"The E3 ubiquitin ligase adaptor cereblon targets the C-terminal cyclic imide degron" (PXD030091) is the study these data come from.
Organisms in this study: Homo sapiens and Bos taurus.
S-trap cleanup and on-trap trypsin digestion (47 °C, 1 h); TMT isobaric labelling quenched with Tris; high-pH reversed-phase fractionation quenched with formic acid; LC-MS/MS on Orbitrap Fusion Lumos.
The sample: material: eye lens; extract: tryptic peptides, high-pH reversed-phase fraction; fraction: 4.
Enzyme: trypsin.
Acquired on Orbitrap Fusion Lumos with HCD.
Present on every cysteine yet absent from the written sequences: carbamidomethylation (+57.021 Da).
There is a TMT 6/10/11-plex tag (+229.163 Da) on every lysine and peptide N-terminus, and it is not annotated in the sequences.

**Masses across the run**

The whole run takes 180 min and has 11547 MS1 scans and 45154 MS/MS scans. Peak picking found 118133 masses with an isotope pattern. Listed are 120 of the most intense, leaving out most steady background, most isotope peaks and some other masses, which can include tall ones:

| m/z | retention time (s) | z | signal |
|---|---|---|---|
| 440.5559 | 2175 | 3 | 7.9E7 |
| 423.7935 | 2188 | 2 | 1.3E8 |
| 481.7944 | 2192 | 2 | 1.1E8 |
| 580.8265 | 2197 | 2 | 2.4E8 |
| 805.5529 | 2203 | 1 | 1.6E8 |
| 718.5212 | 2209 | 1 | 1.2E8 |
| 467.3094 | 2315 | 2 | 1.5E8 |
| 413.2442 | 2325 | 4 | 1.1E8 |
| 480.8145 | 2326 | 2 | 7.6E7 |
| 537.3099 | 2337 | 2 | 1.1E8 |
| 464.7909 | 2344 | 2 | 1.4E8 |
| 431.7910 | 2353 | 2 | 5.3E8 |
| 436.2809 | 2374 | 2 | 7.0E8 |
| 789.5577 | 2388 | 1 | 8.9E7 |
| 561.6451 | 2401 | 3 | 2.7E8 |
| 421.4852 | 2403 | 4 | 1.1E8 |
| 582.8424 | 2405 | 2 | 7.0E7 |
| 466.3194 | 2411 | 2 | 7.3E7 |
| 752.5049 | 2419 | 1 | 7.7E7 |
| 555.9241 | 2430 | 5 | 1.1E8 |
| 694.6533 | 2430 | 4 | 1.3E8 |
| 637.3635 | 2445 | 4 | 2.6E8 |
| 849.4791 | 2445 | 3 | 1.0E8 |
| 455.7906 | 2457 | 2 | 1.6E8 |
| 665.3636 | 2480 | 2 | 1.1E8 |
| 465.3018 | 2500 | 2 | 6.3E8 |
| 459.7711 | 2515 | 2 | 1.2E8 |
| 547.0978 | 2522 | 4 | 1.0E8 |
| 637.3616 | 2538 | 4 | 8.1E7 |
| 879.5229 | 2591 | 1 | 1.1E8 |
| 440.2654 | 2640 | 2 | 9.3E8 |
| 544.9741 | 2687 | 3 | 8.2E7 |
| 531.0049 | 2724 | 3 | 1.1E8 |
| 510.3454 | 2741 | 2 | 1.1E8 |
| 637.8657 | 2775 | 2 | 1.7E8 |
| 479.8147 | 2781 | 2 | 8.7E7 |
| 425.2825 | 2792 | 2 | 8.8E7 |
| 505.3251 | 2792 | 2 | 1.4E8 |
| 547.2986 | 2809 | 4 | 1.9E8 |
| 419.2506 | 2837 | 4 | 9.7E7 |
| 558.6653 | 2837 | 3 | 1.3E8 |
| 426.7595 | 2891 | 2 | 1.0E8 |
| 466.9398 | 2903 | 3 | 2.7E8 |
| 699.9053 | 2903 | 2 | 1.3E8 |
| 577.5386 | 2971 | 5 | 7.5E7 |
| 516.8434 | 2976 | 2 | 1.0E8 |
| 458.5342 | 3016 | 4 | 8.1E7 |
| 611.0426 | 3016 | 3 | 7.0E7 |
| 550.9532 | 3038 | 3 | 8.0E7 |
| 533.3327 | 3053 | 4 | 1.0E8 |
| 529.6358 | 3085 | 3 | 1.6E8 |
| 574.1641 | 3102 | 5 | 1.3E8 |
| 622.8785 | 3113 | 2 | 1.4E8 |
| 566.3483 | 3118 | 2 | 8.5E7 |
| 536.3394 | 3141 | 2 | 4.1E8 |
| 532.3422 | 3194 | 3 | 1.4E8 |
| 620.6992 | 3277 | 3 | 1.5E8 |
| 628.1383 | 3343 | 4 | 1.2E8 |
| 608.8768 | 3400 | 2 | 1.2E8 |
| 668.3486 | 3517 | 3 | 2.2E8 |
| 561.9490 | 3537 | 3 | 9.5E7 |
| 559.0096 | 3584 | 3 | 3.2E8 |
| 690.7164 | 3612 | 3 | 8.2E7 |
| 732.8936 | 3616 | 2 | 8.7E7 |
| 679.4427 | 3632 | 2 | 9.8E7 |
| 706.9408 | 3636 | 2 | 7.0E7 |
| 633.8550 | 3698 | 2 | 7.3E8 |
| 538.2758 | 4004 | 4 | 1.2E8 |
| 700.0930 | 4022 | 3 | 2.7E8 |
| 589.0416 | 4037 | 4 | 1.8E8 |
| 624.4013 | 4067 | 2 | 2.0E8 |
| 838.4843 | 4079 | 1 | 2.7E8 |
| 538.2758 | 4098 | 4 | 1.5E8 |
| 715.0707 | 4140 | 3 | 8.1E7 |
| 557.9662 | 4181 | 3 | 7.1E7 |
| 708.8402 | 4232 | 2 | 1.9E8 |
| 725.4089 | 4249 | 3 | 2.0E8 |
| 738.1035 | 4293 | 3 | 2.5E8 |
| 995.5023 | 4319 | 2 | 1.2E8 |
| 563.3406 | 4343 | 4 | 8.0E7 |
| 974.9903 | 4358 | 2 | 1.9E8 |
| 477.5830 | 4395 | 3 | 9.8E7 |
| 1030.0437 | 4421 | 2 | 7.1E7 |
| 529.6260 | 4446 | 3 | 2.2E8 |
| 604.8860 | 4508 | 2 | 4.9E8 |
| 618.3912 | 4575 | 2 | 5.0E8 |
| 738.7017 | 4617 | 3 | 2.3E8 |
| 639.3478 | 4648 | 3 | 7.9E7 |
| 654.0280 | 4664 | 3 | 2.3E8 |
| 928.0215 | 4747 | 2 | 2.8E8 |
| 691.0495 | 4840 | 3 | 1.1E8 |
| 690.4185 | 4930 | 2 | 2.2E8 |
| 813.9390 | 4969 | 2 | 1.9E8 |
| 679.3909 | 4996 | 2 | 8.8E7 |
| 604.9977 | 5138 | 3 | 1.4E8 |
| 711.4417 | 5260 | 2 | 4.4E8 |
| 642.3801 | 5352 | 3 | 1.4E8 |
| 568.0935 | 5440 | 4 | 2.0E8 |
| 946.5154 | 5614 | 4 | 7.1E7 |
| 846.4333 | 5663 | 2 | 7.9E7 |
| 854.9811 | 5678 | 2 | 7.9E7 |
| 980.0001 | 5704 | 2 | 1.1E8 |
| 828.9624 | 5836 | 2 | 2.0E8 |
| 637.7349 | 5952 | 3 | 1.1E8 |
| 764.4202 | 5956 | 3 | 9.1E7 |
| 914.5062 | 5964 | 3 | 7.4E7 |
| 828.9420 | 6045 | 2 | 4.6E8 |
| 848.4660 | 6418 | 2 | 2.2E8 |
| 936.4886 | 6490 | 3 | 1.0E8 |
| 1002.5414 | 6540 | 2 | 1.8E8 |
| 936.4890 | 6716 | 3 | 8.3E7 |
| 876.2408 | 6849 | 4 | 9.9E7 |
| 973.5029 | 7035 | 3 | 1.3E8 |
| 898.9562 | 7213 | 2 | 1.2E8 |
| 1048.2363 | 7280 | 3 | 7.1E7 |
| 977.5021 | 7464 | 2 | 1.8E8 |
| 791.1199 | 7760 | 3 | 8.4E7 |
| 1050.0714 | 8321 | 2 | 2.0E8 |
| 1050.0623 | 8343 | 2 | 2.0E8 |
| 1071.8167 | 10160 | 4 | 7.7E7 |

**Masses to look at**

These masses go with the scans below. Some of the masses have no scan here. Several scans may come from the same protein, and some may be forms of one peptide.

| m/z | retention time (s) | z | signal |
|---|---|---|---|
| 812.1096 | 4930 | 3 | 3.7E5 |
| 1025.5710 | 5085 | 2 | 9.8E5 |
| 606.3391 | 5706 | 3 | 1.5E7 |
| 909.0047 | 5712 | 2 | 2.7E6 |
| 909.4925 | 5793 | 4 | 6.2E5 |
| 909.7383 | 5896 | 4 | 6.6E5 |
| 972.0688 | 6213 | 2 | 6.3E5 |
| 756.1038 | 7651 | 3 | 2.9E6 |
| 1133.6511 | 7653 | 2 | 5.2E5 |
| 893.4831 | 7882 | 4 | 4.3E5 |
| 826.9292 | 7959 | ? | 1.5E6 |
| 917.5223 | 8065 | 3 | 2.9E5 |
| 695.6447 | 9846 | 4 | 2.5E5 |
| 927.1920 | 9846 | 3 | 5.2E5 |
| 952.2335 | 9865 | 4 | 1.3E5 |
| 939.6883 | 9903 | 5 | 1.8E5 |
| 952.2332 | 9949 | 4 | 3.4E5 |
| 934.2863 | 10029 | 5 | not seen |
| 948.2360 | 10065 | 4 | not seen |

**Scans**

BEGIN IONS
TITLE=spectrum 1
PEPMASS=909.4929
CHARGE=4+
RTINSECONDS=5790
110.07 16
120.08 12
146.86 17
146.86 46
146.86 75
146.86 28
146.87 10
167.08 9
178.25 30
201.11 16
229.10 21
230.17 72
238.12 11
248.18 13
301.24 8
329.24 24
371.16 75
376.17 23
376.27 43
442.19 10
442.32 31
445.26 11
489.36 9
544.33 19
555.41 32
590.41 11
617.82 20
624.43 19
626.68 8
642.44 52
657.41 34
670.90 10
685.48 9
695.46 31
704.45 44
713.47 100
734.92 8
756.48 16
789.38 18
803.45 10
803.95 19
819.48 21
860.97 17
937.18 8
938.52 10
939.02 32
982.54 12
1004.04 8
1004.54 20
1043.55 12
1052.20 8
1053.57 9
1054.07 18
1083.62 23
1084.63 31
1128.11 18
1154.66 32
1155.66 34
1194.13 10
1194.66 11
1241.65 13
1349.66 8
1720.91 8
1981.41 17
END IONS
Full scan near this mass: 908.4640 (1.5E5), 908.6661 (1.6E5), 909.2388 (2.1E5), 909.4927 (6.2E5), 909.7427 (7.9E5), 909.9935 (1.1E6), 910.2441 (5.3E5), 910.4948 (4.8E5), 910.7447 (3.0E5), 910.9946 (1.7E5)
ID: VIISAPSADAPMFVMGVNHEKYN[+0.9840]NTLK
P(correct): 95%
Source protein: Glyceraldehyde-3-phosphate dehydrogenase (GAPDH, P10096)
Fragment annotation:
- imm. H, 110.07
- imm. F, 120.08
- intact tag, 230.17
- a1, 301.24
- b1, 329.24
- int(PSAD), 371.16
- int(PMF), 376.17
- y1, 376.27
- int(PSADA), 442.19
- b2, 442.32
- y2, 489.36
- b3, 555.41
- y3, 590.41
- b4-H2O, 624.43
- b4, 642.44
- a5, 685.48
- b5-H2O, 695.46
- y4, 704.45
- b5, 713.47
- y8^2, 734.92
- y9^2, 803.45
- y5, 819.48
- y12^2, 938.52
- y6, 982.54
- y13^2, 1004.04
- y14^2, 1053.57
- y14^2+i, 1054.07
- b9, 1083.62
- b10, 1154.66
- b10+i, 1155.66

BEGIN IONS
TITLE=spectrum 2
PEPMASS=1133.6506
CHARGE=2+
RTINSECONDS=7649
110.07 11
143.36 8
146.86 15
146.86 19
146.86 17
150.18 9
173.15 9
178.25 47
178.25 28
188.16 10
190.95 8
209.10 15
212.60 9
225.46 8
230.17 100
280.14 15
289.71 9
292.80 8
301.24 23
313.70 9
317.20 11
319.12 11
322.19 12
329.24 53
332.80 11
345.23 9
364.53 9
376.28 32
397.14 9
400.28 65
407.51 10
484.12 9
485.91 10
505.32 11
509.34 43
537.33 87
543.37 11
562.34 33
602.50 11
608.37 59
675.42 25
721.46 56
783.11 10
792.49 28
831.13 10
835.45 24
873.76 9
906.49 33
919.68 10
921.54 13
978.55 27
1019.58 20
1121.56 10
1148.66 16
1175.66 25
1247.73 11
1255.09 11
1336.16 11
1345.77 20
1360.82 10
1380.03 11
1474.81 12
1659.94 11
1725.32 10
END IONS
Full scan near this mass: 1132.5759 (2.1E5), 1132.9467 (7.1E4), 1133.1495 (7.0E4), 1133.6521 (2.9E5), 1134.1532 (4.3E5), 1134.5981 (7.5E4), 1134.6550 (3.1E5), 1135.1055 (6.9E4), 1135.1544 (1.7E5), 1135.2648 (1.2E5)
ID: VAHALAEGLGVIACIGEK
P(correct): 99%
Source protein: Triosephosphate isomerase (TPI1, Q5E956)
Fragment annotation:
- imm. H, 110.07
- int(AH), 209.10
- intact tag, 230.17
- int(AHA), 280.14
- a1, 301.24
- int(HAL), 322.19
- b1, 329.24
- y1, 376.28
- b2, 400.28
- y2, 505.32
- a3, 509.34
- b3, 537.33
- y3, 562.34
- b4, 608.37
- y4, 675.42
- b5, 721.46
- b6, 792.49
- y5, 835.45
- y6, 906.49
- b7, 921.54
- b8, 978.55
- y7, 1019.58
- b10, 1148.66
- y9, 1175.66
- b11, 1247.73
- y11, 1345.77
- b12, 1360.82
- y12, 1474.81

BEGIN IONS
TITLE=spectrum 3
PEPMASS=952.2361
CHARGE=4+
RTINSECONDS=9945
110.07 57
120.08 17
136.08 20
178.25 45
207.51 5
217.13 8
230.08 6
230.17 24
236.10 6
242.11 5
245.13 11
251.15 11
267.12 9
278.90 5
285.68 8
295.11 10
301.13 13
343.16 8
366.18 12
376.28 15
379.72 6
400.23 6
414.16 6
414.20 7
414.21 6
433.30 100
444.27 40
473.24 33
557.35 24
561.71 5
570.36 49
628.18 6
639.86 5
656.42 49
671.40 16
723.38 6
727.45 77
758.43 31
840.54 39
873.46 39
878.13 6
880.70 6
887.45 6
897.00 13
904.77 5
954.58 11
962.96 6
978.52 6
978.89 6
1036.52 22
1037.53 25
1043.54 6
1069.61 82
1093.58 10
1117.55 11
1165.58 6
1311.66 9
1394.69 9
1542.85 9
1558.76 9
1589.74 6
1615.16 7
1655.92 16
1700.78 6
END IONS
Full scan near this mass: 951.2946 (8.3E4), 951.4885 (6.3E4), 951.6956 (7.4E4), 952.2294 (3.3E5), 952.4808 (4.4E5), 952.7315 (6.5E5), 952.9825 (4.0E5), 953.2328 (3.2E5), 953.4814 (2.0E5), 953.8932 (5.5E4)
ID: VDIVAINDPFIDLHYMVYM[+15.9949]FQYDSTHGK
P(correct): 75%
Could also be: VDIVAINDPFIDLHYM[+15.9949]VYMFQYDSTHGK, probability 15%
Source protein: Glyceraldehyde-3-phosphate dehydrogenase (GAPDH, P10096)
Fragment annotation (best match):
- imm. H, 110.07
- imm. F, 120.08
- imm. Y, 136.08
- int(PF-CO), 217.13
- int(ND), 230.08
- intact tag, 230.17
- int(PF), 245.13
- int(LH), 251.15
- int(YM-CO), 267.12
- y3^2, 285.68
- int(YM), 295.11
- int(HY), 301.13
- int(IND), 343.16
- int(DLH), 366.18
- y1, 376.28
- y5^2, 379.72
- int(AIND), 414.20
- int(LHY), 414.21
- y2, 433.30
- b2, 444.27
- int(DPFI), 473.24
- b3, 557.35
- y3, 570.36
- b4, 656.42
- y4, 671.40
- int(PFIDLH), 723.38
- b5, 727.45
- y5, 758.43
- b6, 840.54
- y6, 873.46
- b7, 954.58
- y7, 1036.52
- y7+i, 1037.53
- b16^2, 1043.54
- b8, 1069.61
- y9, 1311.66
- y10-CH4SO, 1394.69

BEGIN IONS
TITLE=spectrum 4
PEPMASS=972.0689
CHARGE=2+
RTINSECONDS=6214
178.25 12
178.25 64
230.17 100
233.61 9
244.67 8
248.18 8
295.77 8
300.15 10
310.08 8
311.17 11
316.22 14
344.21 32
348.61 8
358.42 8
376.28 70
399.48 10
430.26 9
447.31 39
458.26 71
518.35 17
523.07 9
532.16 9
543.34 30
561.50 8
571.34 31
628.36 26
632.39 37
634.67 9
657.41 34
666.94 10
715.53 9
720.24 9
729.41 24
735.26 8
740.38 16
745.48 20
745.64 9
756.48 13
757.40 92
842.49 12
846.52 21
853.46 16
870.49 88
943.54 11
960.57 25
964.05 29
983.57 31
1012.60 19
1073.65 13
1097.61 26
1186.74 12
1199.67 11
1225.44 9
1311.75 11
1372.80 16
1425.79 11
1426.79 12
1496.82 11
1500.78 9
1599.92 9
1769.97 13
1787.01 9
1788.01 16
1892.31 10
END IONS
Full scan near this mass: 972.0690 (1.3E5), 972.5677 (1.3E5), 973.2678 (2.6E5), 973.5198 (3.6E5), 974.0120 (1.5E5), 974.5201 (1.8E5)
ID: NNLGELINTLNAAK
P(correct): 99%
Source protein: Triosephosphate isomerase (TPI1, Q5E956)
Fragment annotation:
- intact tag, 230.17
- int(LGE), 300.15
- a1, 316.22
- b1, 344.21
- y1, 376.28
- a2, 430.26
- y2, 447.31
- b2, 458.26
- y3, 518.35
- a3, 543.34
- b3, 571.34
- b4, 628.36
- y4, 632.39
- a5, 729.41
- b5-NH3, 740.38
- y5, 745.48
- b5, 757.40
- a6, 842.49
- y6, 846.52
- b6-NH3, 853.46
- b6, 870.49
- y7-NH3, 943.54
- y7, 960.57
- b7, 983.57
- y8, 1073.65
- b8, 1097.61
- y9, 1186.74
- b10, 1311.75
- y11, 1372.80
- b11, 1425.79
- b11+i, 1426.79
- b12, 1496.82
- y13, 1599.92

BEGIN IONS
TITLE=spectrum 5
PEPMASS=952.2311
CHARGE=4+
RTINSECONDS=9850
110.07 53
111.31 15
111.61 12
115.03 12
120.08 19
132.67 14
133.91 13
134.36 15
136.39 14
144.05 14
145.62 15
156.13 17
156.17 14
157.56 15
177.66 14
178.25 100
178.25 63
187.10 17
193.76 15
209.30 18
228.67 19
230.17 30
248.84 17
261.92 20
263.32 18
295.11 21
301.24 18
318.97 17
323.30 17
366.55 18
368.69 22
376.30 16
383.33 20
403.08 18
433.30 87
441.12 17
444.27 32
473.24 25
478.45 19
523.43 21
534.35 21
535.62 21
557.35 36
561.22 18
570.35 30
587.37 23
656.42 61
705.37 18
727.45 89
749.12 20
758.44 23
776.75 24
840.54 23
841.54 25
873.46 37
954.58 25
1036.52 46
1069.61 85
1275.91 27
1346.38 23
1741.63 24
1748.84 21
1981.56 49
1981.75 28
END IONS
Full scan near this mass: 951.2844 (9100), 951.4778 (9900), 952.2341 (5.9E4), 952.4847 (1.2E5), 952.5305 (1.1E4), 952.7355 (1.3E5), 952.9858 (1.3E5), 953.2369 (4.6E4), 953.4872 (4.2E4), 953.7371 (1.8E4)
ID: VDIVAINDPFIDLHYMVYM[+15.9949]FQYDSTHGK
P(correct): 55%
Could also be: VDIVAINDPFIDLHYM[+15.9949]VYMFQYDSTHGK, probability 35%
Source protein: Glyceraldehyde-3-phosphate dehydrogenase (GAPDH, P10096)
Fragment annotation (best match):
- imm. H, 110.07
- imm. F, 120.08
- intact tag, 230.17
- a1, 301.24
- y2, 433.30
- b2, 444.27
- int(DPFI), 473.24
- b3, 557.35
- y3, 570.35
- b4, 656.42
- b5, 727.45
- y5, 758.44
- b6, 840.54
- b6+i, 841.54
- y6, 873.46
- b7, 954.58
- y7, 1036.52
- b8, 1069.61

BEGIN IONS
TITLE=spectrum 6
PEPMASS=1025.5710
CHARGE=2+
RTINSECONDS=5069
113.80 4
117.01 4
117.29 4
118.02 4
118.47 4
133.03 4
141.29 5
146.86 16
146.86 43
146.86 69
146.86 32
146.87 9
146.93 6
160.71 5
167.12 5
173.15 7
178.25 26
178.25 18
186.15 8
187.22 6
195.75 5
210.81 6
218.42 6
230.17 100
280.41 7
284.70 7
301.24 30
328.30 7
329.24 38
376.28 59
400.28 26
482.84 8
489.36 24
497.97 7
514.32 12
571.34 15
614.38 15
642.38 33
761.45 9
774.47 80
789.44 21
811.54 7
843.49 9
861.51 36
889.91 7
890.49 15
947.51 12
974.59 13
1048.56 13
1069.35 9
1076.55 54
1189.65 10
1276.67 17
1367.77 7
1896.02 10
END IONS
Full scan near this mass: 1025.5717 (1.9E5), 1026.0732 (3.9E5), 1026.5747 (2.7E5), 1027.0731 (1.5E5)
ID: VANGAFTGEISPGMIK
P(correct): 99%
Source protein: Triosephosphate isomerase (TPI1, Q5E956)
Fragment annotation:
- intact tag, 230.17
- a1, 301.24
- b1, 329.24
- y1, 376.28
- b2, 400.28
- y2, 489.36
- b3, 514.32
- b4, 571.34
- a5, 614.38
- b5, 642.38
- a6, 761.45
- y5, 774.47
- b6, 789.44
- y6-H2O, 843.49
- y6, 861.51
- b7, 890.49
- b8, 947.51
- y7, 974.59
- a9, 1048.56
- b9, 1076.55
- b10, 1189.65
- b11, 1276.67

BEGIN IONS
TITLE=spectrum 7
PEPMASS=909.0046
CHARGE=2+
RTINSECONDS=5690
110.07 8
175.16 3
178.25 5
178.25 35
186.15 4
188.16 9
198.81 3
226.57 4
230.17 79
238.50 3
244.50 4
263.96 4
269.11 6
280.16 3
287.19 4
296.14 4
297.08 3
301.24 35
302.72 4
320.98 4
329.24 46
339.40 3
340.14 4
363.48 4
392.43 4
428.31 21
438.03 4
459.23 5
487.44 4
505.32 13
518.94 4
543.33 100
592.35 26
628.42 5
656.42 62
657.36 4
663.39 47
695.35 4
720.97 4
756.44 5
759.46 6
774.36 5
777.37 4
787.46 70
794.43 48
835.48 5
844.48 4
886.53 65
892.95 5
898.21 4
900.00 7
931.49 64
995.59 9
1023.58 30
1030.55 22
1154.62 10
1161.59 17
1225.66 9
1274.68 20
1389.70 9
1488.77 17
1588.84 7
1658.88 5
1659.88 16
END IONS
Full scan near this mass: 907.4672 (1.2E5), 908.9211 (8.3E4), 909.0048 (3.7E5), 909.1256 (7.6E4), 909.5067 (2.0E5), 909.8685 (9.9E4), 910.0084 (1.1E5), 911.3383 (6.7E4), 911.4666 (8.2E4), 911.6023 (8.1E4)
ID: VVDLMVHMASKE
P(correct): 99%
Source protein: Glyceraldehyde-3-phosphate dehydrogenase (GAPDH, P10096)
Fragment annotation:
- imm. H, 110.07
- intact tag, 230.17
- int(HM), 269.11
- a1, 301.24
- b1, 329.24
- int(HMA), 340.14
- b2, 428.31
- int(VDLM), 459.23
- y2, 505.32
- b3, 543.33
- y3, 592.35
- a4, 628.42
- b4, 656.42
- y4, 663.39
- y10^2, 695.35
- a5, 759.46
- b5, 787.46
- y5, 794.43
- b11^2, 835.48
- b6, 886.53
- prec-H2O^2, 900.00
- y6, 931.49
- a7, 995.59
- b7, 1023.58
- y7, 1030.55
- b8, 1154.62
- y8, 1161.59
- b9, 1225.66
- y9, 1274.68
- y10, 1389.70
- y11, 1488.77

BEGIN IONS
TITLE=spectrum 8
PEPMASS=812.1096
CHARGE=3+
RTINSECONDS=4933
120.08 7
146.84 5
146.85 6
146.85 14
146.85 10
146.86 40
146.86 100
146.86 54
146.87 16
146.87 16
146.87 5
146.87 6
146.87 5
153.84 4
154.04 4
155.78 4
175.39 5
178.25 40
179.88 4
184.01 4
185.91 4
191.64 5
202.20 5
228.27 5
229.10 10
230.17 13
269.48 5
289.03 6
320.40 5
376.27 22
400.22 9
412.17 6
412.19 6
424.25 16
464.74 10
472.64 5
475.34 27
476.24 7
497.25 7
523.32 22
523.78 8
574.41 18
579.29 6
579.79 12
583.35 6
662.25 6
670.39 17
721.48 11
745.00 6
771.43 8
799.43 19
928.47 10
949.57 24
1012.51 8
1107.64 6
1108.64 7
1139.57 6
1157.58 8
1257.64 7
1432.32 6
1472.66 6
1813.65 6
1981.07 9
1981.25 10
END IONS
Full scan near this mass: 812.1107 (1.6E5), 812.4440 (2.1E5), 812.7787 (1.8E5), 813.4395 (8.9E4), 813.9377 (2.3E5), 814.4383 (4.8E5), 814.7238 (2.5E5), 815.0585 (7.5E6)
ID: GHVFEETQVAGTPMFVVK
P(correct): 99%
Source protein: Elongation factor 2 (EEF2, Q3SYU2)
Fragment annotation:
- imm. F, 120.08
- intact tag, 230.17
- y1, 376.27
- b5^2, 400.22
- b2, 424.25
- b6^2, 464.74
- y2, 475.34
- b3, 523.32
- y3, 574.41
- b8^2, 579.29
- b4, 670.39
- y4, 721.48
- a5, 771.43
- b5, 799.43
- b6, 928.47
- y6, 949.57
- y8, 1107.64
- y8+i, 1108.64
- b8-H2O, 1139.57
- b8, 1157.58

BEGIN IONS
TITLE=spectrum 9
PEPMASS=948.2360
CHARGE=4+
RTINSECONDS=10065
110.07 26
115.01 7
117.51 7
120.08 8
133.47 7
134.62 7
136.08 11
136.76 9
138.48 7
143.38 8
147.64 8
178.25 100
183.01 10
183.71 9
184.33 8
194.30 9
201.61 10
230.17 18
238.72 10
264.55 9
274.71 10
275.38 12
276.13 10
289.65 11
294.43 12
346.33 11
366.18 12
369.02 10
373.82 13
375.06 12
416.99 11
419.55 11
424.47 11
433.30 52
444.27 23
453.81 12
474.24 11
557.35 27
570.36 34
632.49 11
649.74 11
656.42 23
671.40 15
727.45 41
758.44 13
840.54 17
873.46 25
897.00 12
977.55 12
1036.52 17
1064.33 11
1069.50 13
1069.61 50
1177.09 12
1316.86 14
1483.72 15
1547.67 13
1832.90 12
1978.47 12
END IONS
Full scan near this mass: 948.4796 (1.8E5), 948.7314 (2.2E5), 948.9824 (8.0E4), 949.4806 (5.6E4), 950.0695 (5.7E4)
ID: VDIVAINDPFIDLHYMVYMFQYDSTHGK
P(correct): 90%
Source protein: Glyceraldehyde-3-phosphate dehydrogenase (GAPDH, P10096)
Fragment annotation:
- imm. H, 110.07
- imm. F, 120.08
- imm. Y, 136.08
- intact tag, 230.17
- int(FQ), 276.13
- int(DLH), 366.18
- y2, 433.30
- b2, 444.27
- b3, 557.35
- y3, 570.36
- b4, 656.42
- y4, 671.40
- b5, 727.45
- y5, 758.44
- b6, 840.54
- y6, 873.46
- y7, 1036.52
- b8, 1069.61

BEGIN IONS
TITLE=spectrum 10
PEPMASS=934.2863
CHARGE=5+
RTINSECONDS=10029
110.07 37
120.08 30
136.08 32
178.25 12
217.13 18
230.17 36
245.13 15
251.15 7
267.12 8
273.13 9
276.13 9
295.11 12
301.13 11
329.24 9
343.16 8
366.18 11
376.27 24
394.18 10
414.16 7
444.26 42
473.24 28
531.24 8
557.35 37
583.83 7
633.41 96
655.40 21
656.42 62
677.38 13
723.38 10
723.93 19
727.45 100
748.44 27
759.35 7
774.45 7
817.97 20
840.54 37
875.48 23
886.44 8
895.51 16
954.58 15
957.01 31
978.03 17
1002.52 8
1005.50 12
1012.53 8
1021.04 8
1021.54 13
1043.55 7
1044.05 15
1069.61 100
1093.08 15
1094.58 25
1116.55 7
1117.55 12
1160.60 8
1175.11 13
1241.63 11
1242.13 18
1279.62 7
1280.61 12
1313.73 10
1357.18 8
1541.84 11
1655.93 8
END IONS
ID: VDIVAINDPFIDLHYMVYMFQYDSTHGKFN[+0.9840]GTVK selected as M+1
P(correct): 90%
Source protein: Glyceraldehyde-3-phosphate dehydrogenase (GAPDH, P10096)
Fragment annotation:
- imm. H, 110.07
- imm. F, 120.08
- imm. Y, 136.08
- int(PF-CO), 217.13
- intact tag, 230.17
- int(PF), 245.13
- int(LH), 251.15
- int(YM-CO), 267.12
- int(HY-CO), 273.13
- int(FQ), 276.13
- int(YM), 295.11
- int(HY), 301.13
- b1, 329.24
- int(IND), 343.16
- int(DLH), 366.18
- y1, 376.27
- int(YMV), 394.18
- b2, 444.26
- int(DPFI), 473.24
- int(HYMV), 531.24
- b3, 557.35
- y4, 633.41
- y8^2, 655.40
- b4, 656.42
- int(GKFN[+0.9840]), 677.38
- int(PFIDLH), 723.38
- y9^2, 723.93
- b5, 727.45
- y5, 748.44
- y10^2, 774.45
- y11^2, 817.97
- b6, 840.54
- y12^2, 875.48
- y6, 895.51
- b7, 954.58
- y13^2, 957.01
- b15^2, 978.03
- y14-NH3^2, 1012.53
- y14^2, 1021.04
- y14^2+i, 1021.54
- b16^2, 1043.55
- b16^2+i, 1044.05
- b8, 1069.61
- b17^2, 1093.08
- y15^2, 1094.58
- y17^2, 1241.63
- y17^2+i, 1242.13
- b10, 1313.73
- b12, 1541.84

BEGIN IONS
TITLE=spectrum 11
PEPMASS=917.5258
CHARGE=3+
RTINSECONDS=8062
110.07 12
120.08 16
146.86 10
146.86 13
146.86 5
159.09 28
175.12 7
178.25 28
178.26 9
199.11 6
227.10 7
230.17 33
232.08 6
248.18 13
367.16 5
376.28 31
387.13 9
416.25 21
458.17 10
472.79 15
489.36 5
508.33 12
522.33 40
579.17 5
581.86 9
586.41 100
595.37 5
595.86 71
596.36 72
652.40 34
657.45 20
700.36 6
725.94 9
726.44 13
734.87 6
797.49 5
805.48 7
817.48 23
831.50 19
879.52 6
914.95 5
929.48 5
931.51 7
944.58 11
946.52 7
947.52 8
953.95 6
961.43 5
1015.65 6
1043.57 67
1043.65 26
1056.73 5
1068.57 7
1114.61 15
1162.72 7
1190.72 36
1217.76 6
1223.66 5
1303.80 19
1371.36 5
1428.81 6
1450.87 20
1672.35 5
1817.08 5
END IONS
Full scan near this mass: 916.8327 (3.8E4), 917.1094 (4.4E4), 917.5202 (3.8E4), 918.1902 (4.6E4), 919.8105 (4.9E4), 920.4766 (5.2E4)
ID: KEDLVFIFWAPECAPLK
P(correct): 99%
Source protein: Cofilin-1 (CFL1, Q5E9F7)
Fragment annotation:
- imm. F, 120.08
- imm. W, 159.09
- int(PE-CO), 199.11
- int(PE), 227.10
- intact tag, 230.17
- int(CA), 232.08
- y1, 376.28
- int(PEC), 387.13
- b3^2, 416.25
- int(APEC), 458.17
- b4^2, 472.79
- y2, 489.36
- b5^2, 522.33
- y3, 586.41
- b6^2, 595.86
- b6^2+i, 596.36
- b7^2, 652.40
- y4, 657.45
- b8^2, 725.94
- b8^2+i, 726.44
- y5, 817.48
- b3, 831.50
- b4, 944.58
- y6, 946.52
- y6+i, 947.52
- a5, 1015.65
- y7, 1043.57
- b5, 1043.65
- y8, 1114.61
- a6, 1162.72
- b6, 1190.72
- b7, 1303.80
- b8, 1450.87

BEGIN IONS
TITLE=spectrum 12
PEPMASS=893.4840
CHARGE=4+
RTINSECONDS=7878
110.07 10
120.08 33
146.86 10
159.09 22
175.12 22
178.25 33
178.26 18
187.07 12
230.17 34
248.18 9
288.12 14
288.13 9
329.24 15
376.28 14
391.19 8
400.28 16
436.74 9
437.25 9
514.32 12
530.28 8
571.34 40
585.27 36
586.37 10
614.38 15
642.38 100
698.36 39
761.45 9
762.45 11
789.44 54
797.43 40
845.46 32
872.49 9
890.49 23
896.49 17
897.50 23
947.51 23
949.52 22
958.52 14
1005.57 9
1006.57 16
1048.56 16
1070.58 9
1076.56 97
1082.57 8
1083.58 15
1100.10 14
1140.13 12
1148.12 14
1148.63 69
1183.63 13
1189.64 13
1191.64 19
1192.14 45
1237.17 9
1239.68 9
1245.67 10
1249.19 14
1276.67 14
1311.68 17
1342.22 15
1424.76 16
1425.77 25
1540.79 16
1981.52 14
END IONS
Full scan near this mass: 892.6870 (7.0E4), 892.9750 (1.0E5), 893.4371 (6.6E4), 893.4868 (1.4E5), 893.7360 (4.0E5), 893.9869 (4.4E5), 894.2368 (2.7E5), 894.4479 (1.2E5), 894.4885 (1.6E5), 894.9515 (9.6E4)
Compared with scan 6, this peptide measures about 1520.78 Da heavier. The peaks in common include scan 6's b4, b5, b6, b7, b8, b9, b10 and b11.
ID: VANGAFTGEISPGMIKDLGATWVVLGHSER
P(correct): 99%
Source protein: Triosephosphate isomerase (TPI1, Q5E956)
Fragment annotation:
- imm. H, 110.07
- imm. F, 120.08
- imm. W, 159.09
- y1, 175.12
- int(GE), 187.07
- intact tag, 230.17
- int(TGE), 288.12
- int(TW), 288.13
- b1, 329.24
- y3, 391.19
- b2, 400.28
- b3, 514.32
- b4, 571.34
- y5, 585.27
- int(IKD), 586.37
- a5, 614.38
- b5, 642.38
- y6, 698.36
- a6, 761.45
- b6, 789.44
- y7, 797.43
- b7, 890.49
- y8, 896.49
- b8, 947.51
- y16^2, 1005.57
- a9, 1048.56
- b9, 1076.56
- y9, 1082.57
- y19^2, 1148.12
- y10, 1183.63
- b10, 1189.64
- y20^2, 1191.64
- y20^2+i, 1192.14
- y21-NH3^2, 1239.68
- b11, 1276.67
- y12, 1311.68
- y13, 1424.76
- y13+i, 1425.77

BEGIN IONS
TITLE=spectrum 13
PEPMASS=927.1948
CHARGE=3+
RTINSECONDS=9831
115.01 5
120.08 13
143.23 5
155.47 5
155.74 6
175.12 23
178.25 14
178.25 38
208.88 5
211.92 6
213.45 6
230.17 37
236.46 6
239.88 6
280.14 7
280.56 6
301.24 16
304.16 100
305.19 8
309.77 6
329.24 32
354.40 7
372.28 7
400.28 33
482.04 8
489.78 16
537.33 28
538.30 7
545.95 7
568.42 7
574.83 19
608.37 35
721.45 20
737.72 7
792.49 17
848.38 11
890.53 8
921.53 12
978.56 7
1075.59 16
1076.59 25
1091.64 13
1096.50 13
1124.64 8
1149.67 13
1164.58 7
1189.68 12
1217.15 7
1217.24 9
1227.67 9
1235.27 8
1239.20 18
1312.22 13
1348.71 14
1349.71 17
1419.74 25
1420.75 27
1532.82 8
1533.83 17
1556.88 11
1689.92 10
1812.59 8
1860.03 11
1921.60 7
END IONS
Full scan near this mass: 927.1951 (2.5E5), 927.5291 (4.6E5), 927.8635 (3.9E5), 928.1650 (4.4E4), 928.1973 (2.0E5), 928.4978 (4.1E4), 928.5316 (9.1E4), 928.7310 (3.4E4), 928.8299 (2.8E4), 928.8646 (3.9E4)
Relative to scan 2, the neutral mass is about 513.28 Da heavier. Shared peaks include that scan's b1, b2, b3, b4, b5, b6, b7 and b8. Moved by the same mass: that scan's y5 to 1348.71 (y9 here), y6 to 1419.74 (y10 here), y7 to 1532.82 (y11 here).
ID: VAHALAEGLGVIACIGEKLDER
P(correct): 90%
Source protein: Triosephosphate isomerase (TPI1, Q5E956)
Fragment annotation:
- y1, 175.12
- intact tag, 230.17
- int(AHA), 280.14
- a1, 301.24
- y2, 304.16
- b1, 329.24
- a2, 372.28
- b2, 400.28
- b8^2, 489.78
- b3, 537.33
- y7^2, 538.30
- b10^2, 574.83
- b4, 608.37
- b5, 721.45
- b6, 792.49
- b7, 921.53
- b8, 978.56
- y7, 1075.59
- b9, 1091.64
- y21-H2O^2, 1217.15
- y9, 1348.71
- y9+i, 1349.71
- y10, 1419.74
- y10+i, 1420.75
- y11, 1532.82

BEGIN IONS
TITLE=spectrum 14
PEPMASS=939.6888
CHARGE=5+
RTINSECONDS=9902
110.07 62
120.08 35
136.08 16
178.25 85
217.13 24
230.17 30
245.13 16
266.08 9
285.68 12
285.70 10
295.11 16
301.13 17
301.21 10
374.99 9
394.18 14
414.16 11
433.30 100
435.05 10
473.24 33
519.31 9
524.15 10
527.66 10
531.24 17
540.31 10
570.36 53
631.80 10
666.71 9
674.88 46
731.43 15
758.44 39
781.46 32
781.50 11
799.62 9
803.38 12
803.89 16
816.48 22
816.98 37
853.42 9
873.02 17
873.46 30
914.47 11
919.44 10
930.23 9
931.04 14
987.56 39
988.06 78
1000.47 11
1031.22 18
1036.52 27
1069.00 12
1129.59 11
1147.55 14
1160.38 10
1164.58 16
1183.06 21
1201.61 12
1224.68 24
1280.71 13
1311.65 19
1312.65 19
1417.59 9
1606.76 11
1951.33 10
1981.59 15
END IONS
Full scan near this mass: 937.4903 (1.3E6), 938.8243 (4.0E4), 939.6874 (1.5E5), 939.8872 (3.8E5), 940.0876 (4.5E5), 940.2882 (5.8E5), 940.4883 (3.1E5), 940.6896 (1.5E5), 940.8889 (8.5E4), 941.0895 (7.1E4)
Against scan 9, the neutral mass is about 904.49 Da heavier. Recurring here: scan 9's y2, y3, y5, y6 and y7.
ID: AAFNSGKVDIVAINDPFIDLHYMVYMFQYDSTHGK
P(correct): 90%
Source protein: Glyceraldehyde-3-phosphate dehydrogenase (GAPDH, P10096)
Fragment annotation:
- imm. H, 110.07
- imm. F, 120.08
- imm. Y, 136.08
- int(PF-CO), 217.13
- intact tag, 230.17
- int(PF), 245.13
- y3^2, 285.68
- int(YM), 295.11
- int(HY), 301.13
- b1, 301.21
- int(YMV), 394.18
- y2, 433.30
- int(DPFI), 473.24
- b3, 519.31
- int(HYMV), 531.24
- y3, 570.36
- b9^2, 674.88
- b10^2, 731.43
- y5, 758.44
- y11^2, 803.38
- y11^2+i, 803.89
- b12^2, 816.48
- b12^2+i, 816.98
- b13^2, 873.02
- y6, 873.46
- b15^2, 987.56
- b15^2+i, 988.06
- y7, 1036.52
- y8-NH3, 1147.55
- y8, 1164.58
- y9, 1311.65
- y9+i, 1312.65

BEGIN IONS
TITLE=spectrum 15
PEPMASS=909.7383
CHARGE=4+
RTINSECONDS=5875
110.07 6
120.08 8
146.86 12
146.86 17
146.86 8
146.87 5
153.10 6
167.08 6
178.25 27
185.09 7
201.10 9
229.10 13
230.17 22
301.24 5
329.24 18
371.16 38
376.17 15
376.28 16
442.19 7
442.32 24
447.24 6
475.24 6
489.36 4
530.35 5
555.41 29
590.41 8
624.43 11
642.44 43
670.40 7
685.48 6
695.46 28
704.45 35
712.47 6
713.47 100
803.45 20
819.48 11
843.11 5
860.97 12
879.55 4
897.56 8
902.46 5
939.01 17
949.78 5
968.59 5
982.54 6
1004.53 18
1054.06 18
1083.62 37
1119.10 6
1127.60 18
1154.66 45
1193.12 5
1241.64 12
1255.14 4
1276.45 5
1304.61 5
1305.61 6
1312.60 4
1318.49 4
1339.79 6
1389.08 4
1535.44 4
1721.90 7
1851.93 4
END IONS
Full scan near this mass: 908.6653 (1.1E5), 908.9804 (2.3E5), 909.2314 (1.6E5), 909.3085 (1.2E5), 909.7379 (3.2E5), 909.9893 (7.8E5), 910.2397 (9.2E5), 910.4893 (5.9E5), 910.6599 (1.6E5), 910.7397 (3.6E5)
ID: VIISAPSADAPMFVMGVNHEKYN[+0.9840]NTLK selected as M+1
P(correct): 85%
Source protein: Glyceraldehyde-3-phosphate dehydrogenase (GAPDH, P10096)
Fragment annotation:
- imm. H, 110.07
- imm. F, 120.08
- int(PS-H2O), 167.08
- int(PS), 185.09
- int(PM-CO), 201.10
- int(PM), 229.10
- intact tag, 230.17
- a1, 301.24
- b1, 329.24
- int(PSAD), 371.16
- int(PMF), 376.17
- y1, 376.28
- int(PSADA), 442.19
- b2, 442.32
- int(PMFV), 475.24
- y2, 489.36
- b3, 555.41
- y3, 590.41
- b4-H2O, 624.43
- b4, 642.44
- y7^2, 670.40
- a5, 685.48
- b5-H2O, 695.46
- y4, 704.45
- b5, 713.47
- y9^2, 803.45
- y5, 819.48
- b7-H2O, 879.55
- b7, 897.56
- b8, 968.59
- y6, 982.54
- b9, 1083.62
- b10, 1154.66
- y7, 1339.79

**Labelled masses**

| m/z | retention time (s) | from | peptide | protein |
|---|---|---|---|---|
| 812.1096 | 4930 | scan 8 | GHVFEETQVAGTPMFVVK | EEF2 |
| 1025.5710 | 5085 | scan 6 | VANGAFTGEISPGMIK | TPI1 |
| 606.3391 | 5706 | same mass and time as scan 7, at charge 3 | VVDLMVHMASKE | GAPDH |
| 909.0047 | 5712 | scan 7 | VVDLMVHMASKE | GAPDH |
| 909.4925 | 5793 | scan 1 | VIISAPSADAPMFVMGVNHEKYN[+0.9840]NTLK | GAPDH |
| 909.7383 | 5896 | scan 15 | VIISAPSADAPMFVMGVNHEKYN[+0.9840]NTLK selected as M+1 | GAPDH |
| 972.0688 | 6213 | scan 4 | NNLGELINTLNAAK | TPI1 |
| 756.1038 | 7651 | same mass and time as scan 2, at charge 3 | VAHALAEGLGVIACIGEK | TPI1 |
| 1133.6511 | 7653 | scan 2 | VAHALAEGLGVIACIGEK | TPI1 |
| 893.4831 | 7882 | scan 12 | VANGAFTGEISPGMIKDLGATWVVLGHSER | TPI1 |
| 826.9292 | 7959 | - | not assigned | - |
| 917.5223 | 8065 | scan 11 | KEDLVFIFWAPECAPLK | CFL1 |
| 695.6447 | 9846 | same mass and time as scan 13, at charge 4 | VAHALAEGLGVIACIGEKLDER | TPI1 |
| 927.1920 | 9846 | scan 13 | VAHALAEGLGVIACIGEKLDER | TPI1 |
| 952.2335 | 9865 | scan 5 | VDIVAINDPFIDLHYMVYM[+15.9949]FQYDSTHGK (site uncertain) | GAPDH |
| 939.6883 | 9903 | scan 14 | AAFNSGKVDIVAINDPFIDLHYMVYMFQYDSTHGK | GAPDH |
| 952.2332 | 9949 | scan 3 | VDIVAINDPFIDLHYMVYM[+15.9949]FQYDSTHGK (site uncertain) | GAPDH |
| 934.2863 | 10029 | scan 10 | VDIVAINDPFIDLHYMVYMFQYDSTHGKFN[+0.9840]GTVK selected as M+1 | GAPDH |
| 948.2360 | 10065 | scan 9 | VDIVAINDPFIDLHYMVYMFQYDSTHGK | GAPDH |

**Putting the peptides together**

- Scans 1, 3, 5, 7, 9, 10, 14 and 15: 5 peptides of Glyceraldehyde-3-phosphate dehydrogenase (GAPDH, P10096). These scans cover residues 19-59, 117-143 and 322-333 of its 333 residues.
- Scans 2, 4, 6, 12 and 13: 5 peptides of Triosephosphate isomerase (TPI1, Q5E956). These scans cover residues 20-33, 70-99 and 114-135 of its 249 residues.